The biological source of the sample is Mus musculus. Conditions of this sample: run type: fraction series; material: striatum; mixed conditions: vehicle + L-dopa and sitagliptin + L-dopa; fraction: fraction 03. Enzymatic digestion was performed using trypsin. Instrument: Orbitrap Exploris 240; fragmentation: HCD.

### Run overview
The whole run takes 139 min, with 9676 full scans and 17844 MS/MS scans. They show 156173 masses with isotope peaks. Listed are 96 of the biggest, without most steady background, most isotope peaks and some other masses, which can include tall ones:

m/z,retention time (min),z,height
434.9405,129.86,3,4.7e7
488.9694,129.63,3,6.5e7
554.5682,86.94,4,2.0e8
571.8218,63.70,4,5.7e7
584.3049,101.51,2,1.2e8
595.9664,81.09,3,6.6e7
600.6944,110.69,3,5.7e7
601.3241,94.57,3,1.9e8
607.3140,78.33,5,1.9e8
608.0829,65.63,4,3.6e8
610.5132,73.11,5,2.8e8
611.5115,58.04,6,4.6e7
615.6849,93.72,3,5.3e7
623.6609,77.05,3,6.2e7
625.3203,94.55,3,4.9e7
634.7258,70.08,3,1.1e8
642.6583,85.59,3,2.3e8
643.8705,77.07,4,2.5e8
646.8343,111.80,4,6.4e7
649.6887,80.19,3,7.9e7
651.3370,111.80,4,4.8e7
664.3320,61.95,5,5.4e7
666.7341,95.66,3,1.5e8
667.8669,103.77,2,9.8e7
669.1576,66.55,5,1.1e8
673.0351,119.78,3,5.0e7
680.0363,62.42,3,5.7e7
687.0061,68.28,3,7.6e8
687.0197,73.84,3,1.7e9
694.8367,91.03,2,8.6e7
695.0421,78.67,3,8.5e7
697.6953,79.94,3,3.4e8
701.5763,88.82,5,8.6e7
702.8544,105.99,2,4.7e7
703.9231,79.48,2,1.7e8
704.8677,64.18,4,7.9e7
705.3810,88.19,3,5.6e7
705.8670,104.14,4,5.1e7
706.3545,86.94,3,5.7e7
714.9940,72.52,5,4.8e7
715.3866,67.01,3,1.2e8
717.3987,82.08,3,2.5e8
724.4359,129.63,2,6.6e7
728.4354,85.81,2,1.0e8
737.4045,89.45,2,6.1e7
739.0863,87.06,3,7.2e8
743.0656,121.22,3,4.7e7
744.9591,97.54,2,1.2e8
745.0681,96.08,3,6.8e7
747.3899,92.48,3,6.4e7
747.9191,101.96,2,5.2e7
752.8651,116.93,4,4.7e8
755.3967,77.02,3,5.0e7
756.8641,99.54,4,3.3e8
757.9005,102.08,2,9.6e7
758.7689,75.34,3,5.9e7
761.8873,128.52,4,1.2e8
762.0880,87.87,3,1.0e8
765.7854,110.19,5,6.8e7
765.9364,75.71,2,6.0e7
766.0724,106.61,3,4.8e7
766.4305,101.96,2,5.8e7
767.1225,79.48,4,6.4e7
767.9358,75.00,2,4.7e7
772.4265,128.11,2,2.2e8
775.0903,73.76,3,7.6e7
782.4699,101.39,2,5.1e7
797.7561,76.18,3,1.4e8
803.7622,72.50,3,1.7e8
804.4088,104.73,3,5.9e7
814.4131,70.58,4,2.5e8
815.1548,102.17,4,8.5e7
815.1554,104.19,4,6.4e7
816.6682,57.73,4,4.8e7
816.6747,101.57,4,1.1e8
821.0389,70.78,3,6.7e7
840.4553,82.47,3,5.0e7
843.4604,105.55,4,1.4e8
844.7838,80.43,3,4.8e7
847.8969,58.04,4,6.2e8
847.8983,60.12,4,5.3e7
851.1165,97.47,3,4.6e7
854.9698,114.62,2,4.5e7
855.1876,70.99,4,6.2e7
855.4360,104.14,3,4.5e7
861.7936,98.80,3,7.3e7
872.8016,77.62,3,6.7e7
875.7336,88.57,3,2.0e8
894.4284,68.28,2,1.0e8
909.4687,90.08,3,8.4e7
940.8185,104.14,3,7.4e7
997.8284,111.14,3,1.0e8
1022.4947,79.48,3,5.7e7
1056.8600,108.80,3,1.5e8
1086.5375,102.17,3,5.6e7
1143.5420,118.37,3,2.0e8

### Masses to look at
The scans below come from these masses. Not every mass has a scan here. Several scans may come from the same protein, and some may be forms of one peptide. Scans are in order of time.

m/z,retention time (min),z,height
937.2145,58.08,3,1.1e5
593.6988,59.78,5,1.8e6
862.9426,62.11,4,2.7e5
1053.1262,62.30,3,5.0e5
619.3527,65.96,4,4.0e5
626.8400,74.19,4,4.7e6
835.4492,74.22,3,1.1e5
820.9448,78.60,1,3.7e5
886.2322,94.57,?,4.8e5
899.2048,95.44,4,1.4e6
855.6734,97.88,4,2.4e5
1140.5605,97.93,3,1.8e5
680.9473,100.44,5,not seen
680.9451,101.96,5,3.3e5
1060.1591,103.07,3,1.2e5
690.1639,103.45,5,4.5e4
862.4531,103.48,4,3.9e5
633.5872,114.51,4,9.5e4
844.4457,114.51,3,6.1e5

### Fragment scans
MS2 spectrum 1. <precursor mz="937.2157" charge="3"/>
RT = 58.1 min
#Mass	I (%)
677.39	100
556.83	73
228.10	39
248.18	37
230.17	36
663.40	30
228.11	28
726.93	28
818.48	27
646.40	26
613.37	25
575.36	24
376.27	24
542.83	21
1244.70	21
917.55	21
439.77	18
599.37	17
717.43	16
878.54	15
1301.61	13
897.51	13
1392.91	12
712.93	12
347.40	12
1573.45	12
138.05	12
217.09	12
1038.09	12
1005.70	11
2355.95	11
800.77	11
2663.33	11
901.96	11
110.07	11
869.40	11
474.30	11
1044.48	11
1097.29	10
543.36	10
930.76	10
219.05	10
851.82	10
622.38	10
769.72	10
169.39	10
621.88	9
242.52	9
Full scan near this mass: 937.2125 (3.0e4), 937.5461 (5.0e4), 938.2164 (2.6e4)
Putative IDs:
1. [+229.1629]-QK[+229.1629]YPHLQVIGGNVVTAAQAK[+229.1629] (prob. 99%)
Ion assignments: 110.07 -> Imm-H | 230.17 -> intact tag | 376.27 -> y1 | 439.77 -> b3^2 | 556.83 -> b5^2 | 575.36 -> y3 | 613.37 -> b6^2 | 646.40 -> y4 | 677.39 -> b7^2 | 717.43 -> y5 | 726.93 -> b8^2 | 818.48 -> y6 | 878.54 -> b3 | 897.51 -> b12^2 | 917.55 -> y7 | 1038.09 -> b15-18^2 | 1244.70 -> y11

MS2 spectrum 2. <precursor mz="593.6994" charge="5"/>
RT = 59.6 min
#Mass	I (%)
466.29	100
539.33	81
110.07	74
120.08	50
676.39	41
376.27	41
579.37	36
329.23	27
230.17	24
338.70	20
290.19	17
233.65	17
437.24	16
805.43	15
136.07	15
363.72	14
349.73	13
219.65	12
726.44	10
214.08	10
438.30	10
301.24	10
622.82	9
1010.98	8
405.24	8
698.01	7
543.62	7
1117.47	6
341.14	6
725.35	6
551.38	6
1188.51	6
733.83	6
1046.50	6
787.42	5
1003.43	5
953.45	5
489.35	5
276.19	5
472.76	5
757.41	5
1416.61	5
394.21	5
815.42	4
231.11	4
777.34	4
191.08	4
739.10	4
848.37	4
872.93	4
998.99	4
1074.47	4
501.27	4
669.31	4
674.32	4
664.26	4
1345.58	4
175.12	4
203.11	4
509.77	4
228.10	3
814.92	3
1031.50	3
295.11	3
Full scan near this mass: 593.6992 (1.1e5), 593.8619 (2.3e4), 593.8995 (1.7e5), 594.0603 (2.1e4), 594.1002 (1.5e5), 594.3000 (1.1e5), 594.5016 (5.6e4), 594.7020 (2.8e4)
Putative IDs:
1. [+229.1629]-VHLFM[+15.9949]AGGYDDRIPENVEHYK[+229.1629] (prob. 99%)
Ion assignments: 110.07 -> Imm-H | 120.08 -> Imm-F | 136.07 -> Imm-Y | 230.17 -> intact tag | 233.65 -> b2^2 | 290.19 -> b3^2 | 295.11 -> internal FM[+15.9949] | 301.24 -> a1 | 329.23 -> b1 | 338.70 -> y3^2 | 341.14 -> internal PEN | 363.72 -> b4^2 | 376.27 -> y1 | 394.21 -> y4-18^2 | 437.24 -> b5^2 | 438.30 -> a2 | 466.29 -> b2 | 472.76 -> b6^2 | 501.27 -> b7^2 | 509.77 -> y6^2 | 539.33 -> y2 | 543.62 -> y11^3 | 551.38 -> a3 | 579.37 -> b3 | 622.82 -> y8^2 | 674.32 -> y15^3 | 676.39 -> y3 | 698.01 -> y16^3 | 726.44 -> b4 | 757.41 -> y10^2 | 787.42 -> y4-18 | 805.43 -> y4 | 814.92 -> y11^2 | 815.42 -> y11^2 isotope | 1010.98 -> y15^2 | 1046.50 -> y16^2

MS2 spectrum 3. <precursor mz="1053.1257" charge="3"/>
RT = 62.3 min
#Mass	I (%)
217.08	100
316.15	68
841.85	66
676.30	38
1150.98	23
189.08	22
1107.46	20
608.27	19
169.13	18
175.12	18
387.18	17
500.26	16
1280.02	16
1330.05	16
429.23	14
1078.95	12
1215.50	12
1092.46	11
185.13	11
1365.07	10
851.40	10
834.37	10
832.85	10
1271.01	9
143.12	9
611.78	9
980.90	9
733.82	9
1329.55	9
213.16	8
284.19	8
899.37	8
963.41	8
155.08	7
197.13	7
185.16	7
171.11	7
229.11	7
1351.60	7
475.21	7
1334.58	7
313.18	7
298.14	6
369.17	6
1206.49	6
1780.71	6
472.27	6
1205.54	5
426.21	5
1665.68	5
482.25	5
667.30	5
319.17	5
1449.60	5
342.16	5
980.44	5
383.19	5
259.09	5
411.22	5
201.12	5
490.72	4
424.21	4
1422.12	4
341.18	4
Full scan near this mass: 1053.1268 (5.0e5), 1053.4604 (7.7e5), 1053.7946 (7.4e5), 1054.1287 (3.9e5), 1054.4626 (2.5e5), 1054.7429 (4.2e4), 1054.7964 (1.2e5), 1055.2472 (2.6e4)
Putative IDs:
1. SEVIAVEESGPVYDSEDELEESRGTMGSR (prob. 99%)
Ion assignments: 143.12 -> internal AV-28 | 155.08 -> internal GP | 169.13 -> internal PV-28 | 171.11 -> internal AV | 175.12 -> y1 | 185.13 -> internal IA | 185.16 -> internal VI-28 | 189.08 -> a2 | 197.13 -> internal PV | 201.12 -> internal EV-28 | 213.16 -> internal VI | 217.08 -> b2 | 229.11 -> internal EV | 259.09 -> internal EE | 284.19 -> internal VIA | 298.14 -> b3-18 | 316.15 -> b3 | 319.17 -> y3 | 341.18 -> internal SGPV | 411.22 -> b4-18 | 426.21 -> y8^2 | 429.23 -> b4 | 472.27 -> a5 | 475.21 -> internal PVYD | 482.25 -> b5-18 | 490.72 -> y9^2 | 500.26 -> b5 | 608.27 -> y6 | 611.78 -> y11^2 | 667.30 -> y12-18^2 | 676.30 -> y12^2 | 733.82 -> y13^2 | 832.85 -> y15-18^2 | 834.37 -> y8-17 | 841.85 -> y15^2 | 851.40 -> y8 | 899.37 -> y16^2 | 963.41 -> y9-17 | 980.44 -> y9 | 980.90 -> y17^2 | 1078.95 -> y19^2 | 1092.46 -> y10-17 | 1107.46 -> y20^2 | 1150.98 -> y21^2 | 1205.54 -> y11-17 | 1206.49 -> y22-18^2 | 1215.50 -> y22^2 | 1271.01 -> y23-18^2 | 1280.02 -> y23^2 | 1329.55 -> y24^2 | 1330.05 -> y24^2 isotope | 1334.58 -> y12-17 | 1351.60 -> y12 | 1365.07 -> y25^2 | 1449.60 -> y13-17 | 1665.68 -> y15-17 | 1780.71 -> y16-17

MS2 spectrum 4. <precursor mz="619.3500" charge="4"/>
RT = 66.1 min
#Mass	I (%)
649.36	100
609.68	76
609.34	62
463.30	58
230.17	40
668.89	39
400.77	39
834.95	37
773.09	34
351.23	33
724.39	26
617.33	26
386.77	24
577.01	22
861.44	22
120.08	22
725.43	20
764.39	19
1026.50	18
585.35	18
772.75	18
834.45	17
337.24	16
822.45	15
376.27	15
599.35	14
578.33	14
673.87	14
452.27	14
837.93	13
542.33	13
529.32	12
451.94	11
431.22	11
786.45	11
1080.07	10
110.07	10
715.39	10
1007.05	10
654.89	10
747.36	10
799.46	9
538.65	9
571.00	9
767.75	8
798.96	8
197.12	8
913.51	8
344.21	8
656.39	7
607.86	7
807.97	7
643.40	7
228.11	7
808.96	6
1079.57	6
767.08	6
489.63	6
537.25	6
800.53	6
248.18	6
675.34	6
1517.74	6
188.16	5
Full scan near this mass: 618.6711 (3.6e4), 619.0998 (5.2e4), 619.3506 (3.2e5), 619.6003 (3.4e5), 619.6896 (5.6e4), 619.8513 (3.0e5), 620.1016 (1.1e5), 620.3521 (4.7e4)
Putative IDs:
1. [+229.1629]-NK[+229.1629]VPWNRLFPN[+0.9840]ADSK[+229.1629] (prob. 99%)
Ion assignments: 120.08 -> Imm-F | 197.12 -> internal VP | 230.17 -> intact tag | 344.21 -> b1 | 351.23 -> b2^2 | 376.27 -> y1 | 400.77 -> b3^2 | 431.22 -> y6^2 | 451.94 -> b7^3 | 452.27 -> b7^3 isotope | 463.30 -> y2 | 489.63 -> b8^3 | 538.65 -> b9^3 | 542.33 -> b5^2 | 571.00 -> b10^3 | 578.33 -> y3 | 599.35 -> b6^2 | 609.34 -> b11^3 | 609.68 -> b11^3 isotope | 649.36 -> y4 | 668.89 -> b7-17^2 | 725.43 -> b8-17^2 | 747.36 -> y5-17 | 764.39 -> y5 | 798.96 -> b9-17^2 | 799.46 -> b9-17^2 isotope | 800.53 -> b3 | 837.93 -> y12^2 | 861.44 -> y6 | 913.51 -> b11^2

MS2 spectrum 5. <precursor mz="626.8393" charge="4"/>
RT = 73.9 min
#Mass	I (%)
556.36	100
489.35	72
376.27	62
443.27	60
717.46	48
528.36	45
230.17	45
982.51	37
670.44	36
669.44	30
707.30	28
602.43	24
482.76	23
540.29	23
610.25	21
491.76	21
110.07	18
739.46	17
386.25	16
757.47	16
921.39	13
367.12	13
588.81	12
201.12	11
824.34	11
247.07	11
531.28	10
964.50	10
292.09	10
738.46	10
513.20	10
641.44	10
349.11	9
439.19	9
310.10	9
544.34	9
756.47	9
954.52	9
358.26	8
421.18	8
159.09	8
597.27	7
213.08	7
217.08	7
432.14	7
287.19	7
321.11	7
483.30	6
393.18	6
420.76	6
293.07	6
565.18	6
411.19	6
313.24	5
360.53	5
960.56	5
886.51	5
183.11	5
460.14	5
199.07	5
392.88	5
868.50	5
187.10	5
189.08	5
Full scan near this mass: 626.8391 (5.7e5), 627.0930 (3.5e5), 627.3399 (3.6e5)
Putative IDs:
1. ETAHWK[+229.1629]PPPWNDVDILK[+229.1629] (prob. 99%)
Ion assignments: 110.07 -> Imm-H | 159.09 -> Imm-W | 213.08 -> b2-18 | 230.17 -> intact tag | 358.26 -> y1-18 | 360.53 -> b7^3 | 376.27 -> y1 | 392.88 -> b8^3 | 411.19 -> a4 | 421.18 -> b4-18 | 439.19 -> b4 | 482.76 -> b6-18^2 | 489.35 -> y2 | 491.76 -> b6^2 | 513.20 -> internal PWND | 531.28 -> b7-18^2 | 540.29 -> b7^2 | 588.81 -> b8^2 | 602.43 -> y3 | 610.25 -> internal PPWND | 707.30 -> internal PPPWND | 717.46 -> y4 | 954.52 -> a6 | 964.50 -> b6-18 | 982.51 -> b6

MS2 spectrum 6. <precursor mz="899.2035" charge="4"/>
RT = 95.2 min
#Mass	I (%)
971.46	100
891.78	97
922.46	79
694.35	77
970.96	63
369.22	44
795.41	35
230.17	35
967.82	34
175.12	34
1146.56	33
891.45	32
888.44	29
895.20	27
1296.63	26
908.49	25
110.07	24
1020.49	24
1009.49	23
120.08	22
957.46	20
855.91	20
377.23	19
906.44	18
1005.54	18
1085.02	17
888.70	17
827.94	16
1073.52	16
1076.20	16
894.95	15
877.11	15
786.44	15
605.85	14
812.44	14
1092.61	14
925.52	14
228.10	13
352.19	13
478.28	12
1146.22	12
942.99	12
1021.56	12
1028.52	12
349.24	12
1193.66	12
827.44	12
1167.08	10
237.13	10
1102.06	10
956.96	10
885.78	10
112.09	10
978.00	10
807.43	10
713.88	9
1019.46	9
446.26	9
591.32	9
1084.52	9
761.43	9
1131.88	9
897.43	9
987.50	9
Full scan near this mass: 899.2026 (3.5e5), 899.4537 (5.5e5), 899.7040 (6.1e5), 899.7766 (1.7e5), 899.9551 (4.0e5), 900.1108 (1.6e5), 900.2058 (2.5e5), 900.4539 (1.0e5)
Putative IDs:
1. [+229.1629]-FTTDLDSPREFTATEVQSETALLTWRPPR (prob. 99%)
Ion assignments: 112.09 -> Imm-R-17 | 120.08 -> Imm-F | 175.12 -> y1 | 230.17 -> intact tag | 349.24 -> a1 | 352.19 -> y3-17 | 369.22 -> y3 | 377.23 -> b1 | 478.28 -> b2 | 605.85 -> y10^2 | 694.35 -> b4 | 713.88 -> y12^2 | 795.41 -> y6-17 | 807.43 -> b5 | 812.44 -> y6 | 827.44 -> y14^2 | 827.94 -> y14^2 isotope | 855.91 -> b13^2 | 891.45 -> y23^3 | 891.78 -> y23^3 isotope | 894.95 -> p-17^4 | 895.20 -> p-17^4 isotope | 897.43 -> b14-18^2 | 906.44 -> b14^2 | 908.49 -> y7-17 | 922.46 -> b6 | 925.52 -> y7 | 970.96 -> b15^2 | 971.46 -> b15^2 isotope | 978.00 -> y17^2 | 1009.49 -> b7 | 1020.49 -> b16^2 | 1028.52 -> y18^2 | 1084.52 -> b17^2 | 1085.02 -> b17^2 isotope | 1092.61 -> y9-17 | 1102.06 -> y19^2 | 1193.66 -> y10-17

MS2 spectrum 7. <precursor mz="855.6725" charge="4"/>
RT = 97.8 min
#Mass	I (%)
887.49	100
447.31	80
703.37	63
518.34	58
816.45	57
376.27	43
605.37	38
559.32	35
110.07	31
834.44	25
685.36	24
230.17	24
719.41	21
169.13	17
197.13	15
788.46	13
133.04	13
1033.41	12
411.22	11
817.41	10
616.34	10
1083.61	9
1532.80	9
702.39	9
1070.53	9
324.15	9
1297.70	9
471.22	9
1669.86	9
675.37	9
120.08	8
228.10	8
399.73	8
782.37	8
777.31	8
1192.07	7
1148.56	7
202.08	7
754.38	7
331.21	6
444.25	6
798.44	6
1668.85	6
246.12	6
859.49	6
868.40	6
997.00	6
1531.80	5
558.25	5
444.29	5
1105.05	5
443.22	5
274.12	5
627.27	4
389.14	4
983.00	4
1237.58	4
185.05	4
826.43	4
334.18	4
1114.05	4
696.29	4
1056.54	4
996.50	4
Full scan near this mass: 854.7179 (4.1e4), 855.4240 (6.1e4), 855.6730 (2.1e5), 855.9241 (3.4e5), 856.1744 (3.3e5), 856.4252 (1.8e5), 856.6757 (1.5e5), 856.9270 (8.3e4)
Putative IDs:
1. [+229.1629]-TLDGSLAPVVDFSHPPEFSSC[+57.0215]LDNSAAK[+229.1629] (prob. 99%)
Ion assignments: 110.07 -> Imm-H | 120.08 -> Imm-F | 133.04 -> Imm-C(cam) | 169.13 -> internal PV-28 | 197.13 -> internal PV | 202.08 -> internal NS | 230.17 -> intact tag | 246.12 -> internal C[+57.0215]L-28 | 274.12 -> internal C[+57.0215]L | 324.15 -> internal PPE | 331.21 -> b1 | 376.27 -> y1 | 389.14 -> internal C[+57.0215]LD | 411.22 -> internal PVVD | 444.29 -> b2 | 447.31 -> y2 | 471.22 -> internal PPEF | 518.34 -> y3 | 558.25 -> internal PPEFS | 559.32 -> b3 | 605.37 -> y4 | 616.34 -> b4 | 675.37 -> a5 | 685.36 -> b5-18 | 702.39 -> y5-17 | 703.37 -> b5 | 719.41 -> y5 | 788.46 -> a6 | 798.44 -> b6-18 | 816.45 -> b6 | 817.41 -> y6-17 | 834.44 -> y6 | 859.49 -> a7 | 887.49 -> b7 | 996.50 -> b17^2 | 997.00 -> b17^2 isotope | 1083.61 -> b9 | 1297.70 -> b11 | 1531.80 -> b13 | 1532.80 -> b13 isotope | 1668.85 -> b14 | 1669.86 -> b14 isotope

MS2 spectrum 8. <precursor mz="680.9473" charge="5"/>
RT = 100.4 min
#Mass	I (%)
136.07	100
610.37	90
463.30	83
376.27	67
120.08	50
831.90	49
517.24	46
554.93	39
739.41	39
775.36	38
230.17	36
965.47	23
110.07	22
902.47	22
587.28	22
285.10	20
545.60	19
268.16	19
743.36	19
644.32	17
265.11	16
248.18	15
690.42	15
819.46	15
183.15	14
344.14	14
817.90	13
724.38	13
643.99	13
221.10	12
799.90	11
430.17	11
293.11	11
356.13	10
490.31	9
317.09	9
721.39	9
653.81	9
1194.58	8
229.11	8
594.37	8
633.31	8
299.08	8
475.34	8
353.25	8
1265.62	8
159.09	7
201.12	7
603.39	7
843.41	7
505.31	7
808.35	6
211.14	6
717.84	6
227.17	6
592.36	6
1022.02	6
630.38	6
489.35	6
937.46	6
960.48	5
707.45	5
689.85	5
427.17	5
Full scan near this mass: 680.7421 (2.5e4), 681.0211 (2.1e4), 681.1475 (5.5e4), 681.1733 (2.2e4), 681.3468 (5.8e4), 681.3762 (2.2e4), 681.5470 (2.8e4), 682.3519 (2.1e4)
Putative IDs:
1. M[+15.9949]HAAYIRPGGVHQDLPLGLLDDIYEFSK[+229.1629] (prob. 98%)
Ion assignments: 110.07 -> Imm-H | 120.08 -> Imm-F | 136.07 -> Imm-Y | 183.15 -> internal LP-28 | 201.12 -> internal DL-28 | 211.14 -> internal LP | 221.10 -> b2-64 | 227.17 -> internal LL | 229.11 -> internal DL | 230.17 -> intact tag | 265.11 -> internal YE-28 | 268.16 -> internal PLG | 285.10 -> b2 | 293.11 -> internal YE | 344.14 -> internal LDD | 356.13 -> b3 | 376.27 -> y1 | 427.17 -> b4 | 463.30 -> y2 | 517.24 -> b14^3 | 554.93 -> b15^3 | 587.28 -> b16^3 | 592.36 -> y3-18 | 610.37 -> y3 | 643.99 -> b18^3 | 644.32 -> b18^3 isotope | 653.81 -> b12^2 | 717.84 -> b13^2 | 721.39 -> y4-18 | 739.41 -> y4 | 775.36 -> b14^2 | 831.90 -> b15^2 | 902.47 -> y5 | 965.47 -> b18^2 | 1022.02 -> b19^2

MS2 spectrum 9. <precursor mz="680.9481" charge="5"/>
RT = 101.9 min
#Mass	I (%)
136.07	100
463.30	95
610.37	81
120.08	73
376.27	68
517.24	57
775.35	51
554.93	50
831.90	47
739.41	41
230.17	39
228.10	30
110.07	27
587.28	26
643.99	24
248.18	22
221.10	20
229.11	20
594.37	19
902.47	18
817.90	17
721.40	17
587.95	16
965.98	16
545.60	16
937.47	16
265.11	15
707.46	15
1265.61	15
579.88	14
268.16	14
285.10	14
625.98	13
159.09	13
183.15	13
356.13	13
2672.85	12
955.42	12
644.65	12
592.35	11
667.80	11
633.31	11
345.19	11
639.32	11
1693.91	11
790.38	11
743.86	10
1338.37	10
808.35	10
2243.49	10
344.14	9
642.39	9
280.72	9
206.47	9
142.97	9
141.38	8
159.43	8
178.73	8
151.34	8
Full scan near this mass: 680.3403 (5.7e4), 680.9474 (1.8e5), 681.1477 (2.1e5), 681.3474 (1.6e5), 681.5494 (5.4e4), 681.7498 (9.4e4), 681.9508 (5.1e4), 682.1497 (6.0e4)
The same precursor as scan 8. The peaks in common include scan 8's b15^3, b16^3, b18^3, y1, y2, y3, y4 and y5.
Putative IDs:
1. M[+15.9949]HAAYIRPGGVHQDLPLGLLDDIYEFSK[+229.1629] (prob. 90%)
Ion assignments: 110.07 -> Imm-H | 120.08 -> Imm-F | 136.07 -> Imm-Y | 221.10 -> b2-64 | 229.11 -> internal DL | 230.17 -> intact tag | 268.16 -> internal PLG | 285.10 -> b2 | 344.14 -> internal LDD | 356.13 -> b3 | 376.27 -> y1 | 463.30 -> y2 | 517.24 -> b14^3 | 554.93 -> b15^3 | 587.28 -> b16^3 | 592.35 -> y3-18 | 610.37 -> y3 | 639.32 -> b6-64 | 643.99 -> b18^3 | 721.40 -> y4-18 | 739.41 -> y4 | 775.35 -> b14^2 | 831.90 -> b15^2 | 902.47 -> y5

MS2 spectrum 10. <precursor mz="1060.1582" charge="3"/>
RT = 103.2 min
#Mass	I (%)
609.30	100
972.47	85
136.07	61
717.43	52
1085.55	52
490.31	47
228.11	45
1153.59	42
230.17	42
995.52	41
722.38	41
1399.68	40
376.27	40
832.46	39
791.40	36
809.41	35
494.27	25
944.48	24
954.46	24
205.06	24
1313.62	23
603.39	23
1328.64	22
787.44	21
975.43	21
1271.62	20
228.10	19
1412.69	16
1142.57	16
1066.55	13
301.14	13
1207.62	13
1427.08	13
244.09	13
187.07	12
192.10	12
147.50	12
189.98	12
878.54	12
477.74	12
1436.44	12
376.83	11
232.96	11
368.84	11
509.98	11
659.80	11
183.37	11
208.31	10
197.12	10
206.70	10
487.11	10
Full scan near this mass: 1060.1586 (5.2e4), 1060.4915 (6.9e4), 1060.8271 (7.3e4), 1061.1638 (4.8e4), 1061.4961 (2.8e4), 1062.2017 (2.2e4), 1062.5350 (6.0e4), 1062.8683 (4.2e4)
Putative IDs:
1. [+229.1629]-YTN[+0.9840]LSYIGEGAYGM[+15.9949]VC[+57.0215]SAYDNLNK[+229.1629] (prob. 99%)
Ion assignments: 136.07 -> Imm-Y | 187.07 -> internal GE | 205.06 -> internal GM[+15.9949] | 230.17 -> intact tag | 244.09 -> internal GEG | 376.27 -> y1 | 490.31 -> y2 | 494.27 -> b2 | 603.39 -> y3 | 609.30 -> b3 | 717.43 -> y4 | 722.38 -> b4 | 791.40 -> b5-18 | 809.41 -> b5 | 832.46 -> y5 | 944.48 -> a6 | 954.46 -> b6-18 | 972.47 -> b6 | 995.52 -> y6 | 1066.55 -> y7 | 1085.55 -> b7 | 1142.57 -> b8 | 1153.59 -> y8 | 1271.62 -> b9 | 1313.62 -> y9 | 1328.64 -> b10 | 1399.68 -> b11 | 1412.69 -> y10

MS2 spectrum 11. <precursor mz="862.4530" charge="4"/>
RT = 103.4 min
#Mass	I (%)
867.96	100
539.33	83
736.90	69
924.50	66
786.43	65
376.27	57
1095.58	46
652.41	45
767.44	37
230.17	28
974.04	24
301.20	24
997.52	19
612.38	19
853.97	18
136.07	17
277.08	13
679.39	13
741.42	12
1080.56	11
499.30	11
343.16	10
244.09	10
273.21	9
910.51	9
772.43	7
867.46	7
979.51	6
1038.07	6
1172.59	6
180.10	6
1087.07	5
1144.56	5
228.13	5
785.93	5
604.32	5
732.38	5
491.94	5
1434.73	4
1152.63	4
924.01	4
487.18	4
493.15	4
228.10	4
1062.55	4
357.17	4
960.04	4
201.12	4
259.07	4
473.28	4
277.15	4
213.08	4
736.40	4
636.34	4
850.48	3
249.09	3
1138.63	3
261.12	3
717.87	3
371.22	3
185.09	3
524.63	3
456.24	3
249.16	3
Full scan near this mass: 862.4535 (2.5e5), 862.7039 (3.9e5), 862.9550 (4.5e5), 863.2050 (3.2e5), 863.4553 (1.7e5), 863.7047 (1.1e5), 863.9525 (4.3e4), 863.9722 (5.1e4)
Putative IDs:
1. [+229.1629]-APTIEQMK[+229.1629]DVYIVQDLM[+15.9949]ETDLYK[+229.1629] (prob. 99%)
Ion assignments: 136.07 -> Imm-Y | 228.13 -> internal VQ | 230.17 -> intact tag | 244.09 -> internal QD | 249.09 -> internal M[+15.9949]E-28 | 249.16 -> internal YI-28 | 259.07 -> internal M[+15.9949]E-18 | 261.12 -> internal LM[+15.9949] | 273.21 -> a1 | 277.08 -> internal M[+15.9949]E | 277.15 -> internal YI | 301.20 -> b1 | 343.16 -> internal VQD | 357.17 -> internal QDL | 376.27 -> y1 | 456.24 -> internal IVQD | 473.28 -> internal K[+229.1629]D | 493.15 -> internal M[+15.9949]ETD | 499.30 -> b3 | 539.33 -> y2 | 604.32 -> internal MK[+229.1629]D | 612.38 -> b4 | 652.41 -> y3 | 679.39 -> b8^2 | 732.38 -> internal QMK[+229.1629]D | 736.90 -> b9^2 | 741.42 -> b5 | 767.44 -> y4 | 786.43 -> b10^2 | 850.48 -> y5-18 | 867.96 -> b11^2 | 924.50 -> b12^2 | 974.04 -> b13^2 | 979.51 -> y6-18 | 997.52 -> y6 | 1038.07 -> b14^2 | 1080.56 -> y7-64 | 1087.07 -> b15-17^2 | 1095.58 -> b15^2 | 1144.56 -> y7

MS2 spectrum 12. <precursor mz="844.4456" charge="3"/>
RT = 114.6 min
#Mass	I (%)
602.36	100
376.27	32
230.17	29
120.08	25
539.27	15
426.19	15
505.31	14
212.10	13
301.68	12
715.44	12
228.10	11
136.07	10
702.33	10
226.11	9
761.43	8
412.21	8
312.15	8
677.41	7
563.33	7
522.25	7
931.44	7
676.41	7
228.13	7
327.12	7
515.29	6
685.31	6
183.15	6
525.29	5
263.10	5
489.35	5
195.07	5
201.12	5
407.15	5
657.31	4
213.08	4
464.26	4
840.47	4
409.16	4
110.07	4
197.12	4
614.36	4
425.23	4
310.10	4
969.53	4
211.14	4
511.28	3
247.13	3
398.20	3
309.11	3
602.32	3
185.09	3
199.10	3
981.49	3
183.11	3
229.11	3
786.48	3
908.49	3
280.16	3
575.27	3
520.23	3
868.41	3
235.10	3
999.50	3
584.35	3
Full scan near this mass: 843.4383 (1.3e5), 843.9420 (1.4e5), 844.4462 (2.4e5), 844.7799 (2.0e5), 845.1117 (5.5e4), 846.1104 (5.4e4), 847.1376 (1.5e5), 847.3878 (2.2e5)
Putative IDs:
1. NPDVLYPSLNIGSFDLAIPEK[+229.1629] (prob. 99%)
Ion assignments: 120.08 -> Imm-F | 136.07 -> Imm-Y | 183.11 -> internal SL-18 | 183.15 -> internal IP-28 | 185.09 -> internal PS | 195.07 -> b2-17 | 201.12 -> internal SL | 211.14 -> internal IP | 212.10 -> b2 | 213.08 -> internal PD | 228.13 -> internal LN | 229.11 -> internal DL | 230.17 -> intact tag | 235.10 -> internal SF | 263.10 -> internal FD | 301.68 -> y3^2 | 309.11 -> b3-18 | 310.10 -> b3-17 | 312.15 -> internal PDV | 327.12 -> b3 | 376.27 -> y1 | 398.20 -> a4 | 407.15 -> internal GSFD | 409.16 -> b4-17 | 412.21 -> internal PSLN | 425.23 -> internal PDVL | 426.19 -> b4 | 505.31 -> y2 | 511.28 -> a5 | 522.25 -> b5-17 | 525.29 -> internal PSLNI | 539.27 -> b5 | 584.35 -> y3-18 | 602.36 -> y3 | 685.31 -> b6-17 | 702.33 -> b6 | 715.44 -> y4 | 786.48 -> y5 | 868.41 -> b8-18 | 981.49 -> b9-18 | 999.50 -> b9

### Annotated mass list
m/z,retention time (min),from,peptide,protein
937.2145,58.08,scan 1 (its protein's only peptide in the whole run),[+229.1629]-QK[+229.1629]YPHLQVIGGNVVTAAQAK[+229.1629],Impdh1 (rests on one peptide)
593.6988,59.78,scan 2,[+229.1629]-VHLFM[+15.9949]AGGYDDRIPENVEHYK[+229.1629],Alg2
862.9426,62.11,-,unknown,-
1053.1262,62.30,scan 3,SEVIAVEESGPVYDSEDELEESRGTMGSR,Cracdl
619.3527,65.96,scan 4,[+229.1629]-NK[+229.1629]VPWNRLFPN[+0.9840]ADSK[+229.1629],Mapk1
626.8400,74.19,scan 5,ETAHWK[+229.1629]PPPWNDVDILK[+229.1629],Ndufs2
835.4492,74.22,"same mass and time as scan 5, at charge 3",ETAHWK[+229.1629]PPPWNDVDILK[+229.1629],Ndufs2
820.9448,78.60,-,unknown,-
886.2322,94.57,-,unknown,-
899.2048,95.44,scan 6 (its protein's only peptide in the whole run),[+229.1629]-FTTDLDSPREFTATEVQSETALLTWRPPR,Tnc (rests on one peptide)
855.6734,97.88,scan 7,[+229.1629]-TLDGSLAPVVDFSHPPEFSSC[+57.0215]LDNSAAK[+229.1629],Cracdl
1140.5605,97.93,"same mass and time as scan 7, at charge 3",[+229.1629]-TLDGSLAPVVDFSHPPEFSSC[+57.0215]LDNSAAK[+229.1629],Cracdl
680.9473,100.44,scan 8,M[+15.9949]HAAYIRPGGVHQDLPLGLLDDIYEFSK[+229.1629],Ndufs2
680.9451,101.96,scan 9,M[+15.9949]HAAYIRPGGVHQDLPLGLLDDIYEFSK[+229.1629],Ndufs2
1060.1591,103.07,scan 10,[+229.1629]-YTN[+0.9840]LSYIGEGAYGM[+15.9949]VC[+57.0215]SAYDNLNK[+229.1629],Mapk1
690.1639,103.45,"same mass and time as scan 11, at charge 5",[+229.1629]-APTIEQMK[+229.1629]DVYIVQDLM[+15.9949]ETDLYK[+229.1629],Mapk1
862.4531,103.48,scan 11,[+229.1629]-APTIEQMK[+229.1629]DVYIVQDLM[+15.9949]ETDLYK[+229.1629],Mapk1
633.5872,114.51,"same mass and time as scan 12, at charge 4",NPDVLYPSLNIGSFDLAIPEK[+229.1629],Alg2
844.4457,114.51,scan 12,NPDVLYPSLNIGSFDLAIPEK[+229.1629],Alg2

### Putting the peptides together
- Scans 2 and 12: 2 peptides of Alpha-1,3/1,6-mannosyltransferase ALG2 (Alg2, Q9DBE8). These scans cover residues 195-215 and 262-282 of its 415 residues.
- Scans 3 and 7: 2 peptides of Capping protein inhibiting regulator of actin like (Cracdl, E9Q3M9). These scans cover residues 61-89 and 202-229 of its 1175 residues.
- Scans 4, 10 and 11: 3 peptides of Mitogen-activated protein kinase 1 (Mapk1, P63085). These scans cover residues 23-46, 90-112 and 269-283 of its 358 residues.
- Scans 5, 8 and 9: 2 peptides of NADH dehydrogenase [ubiquinone] iron-sulfur protein 2, mitochondrial (Ndufs2, Q91WD5). These scans cover residues 57-73 and 222-249 of its 463 residues.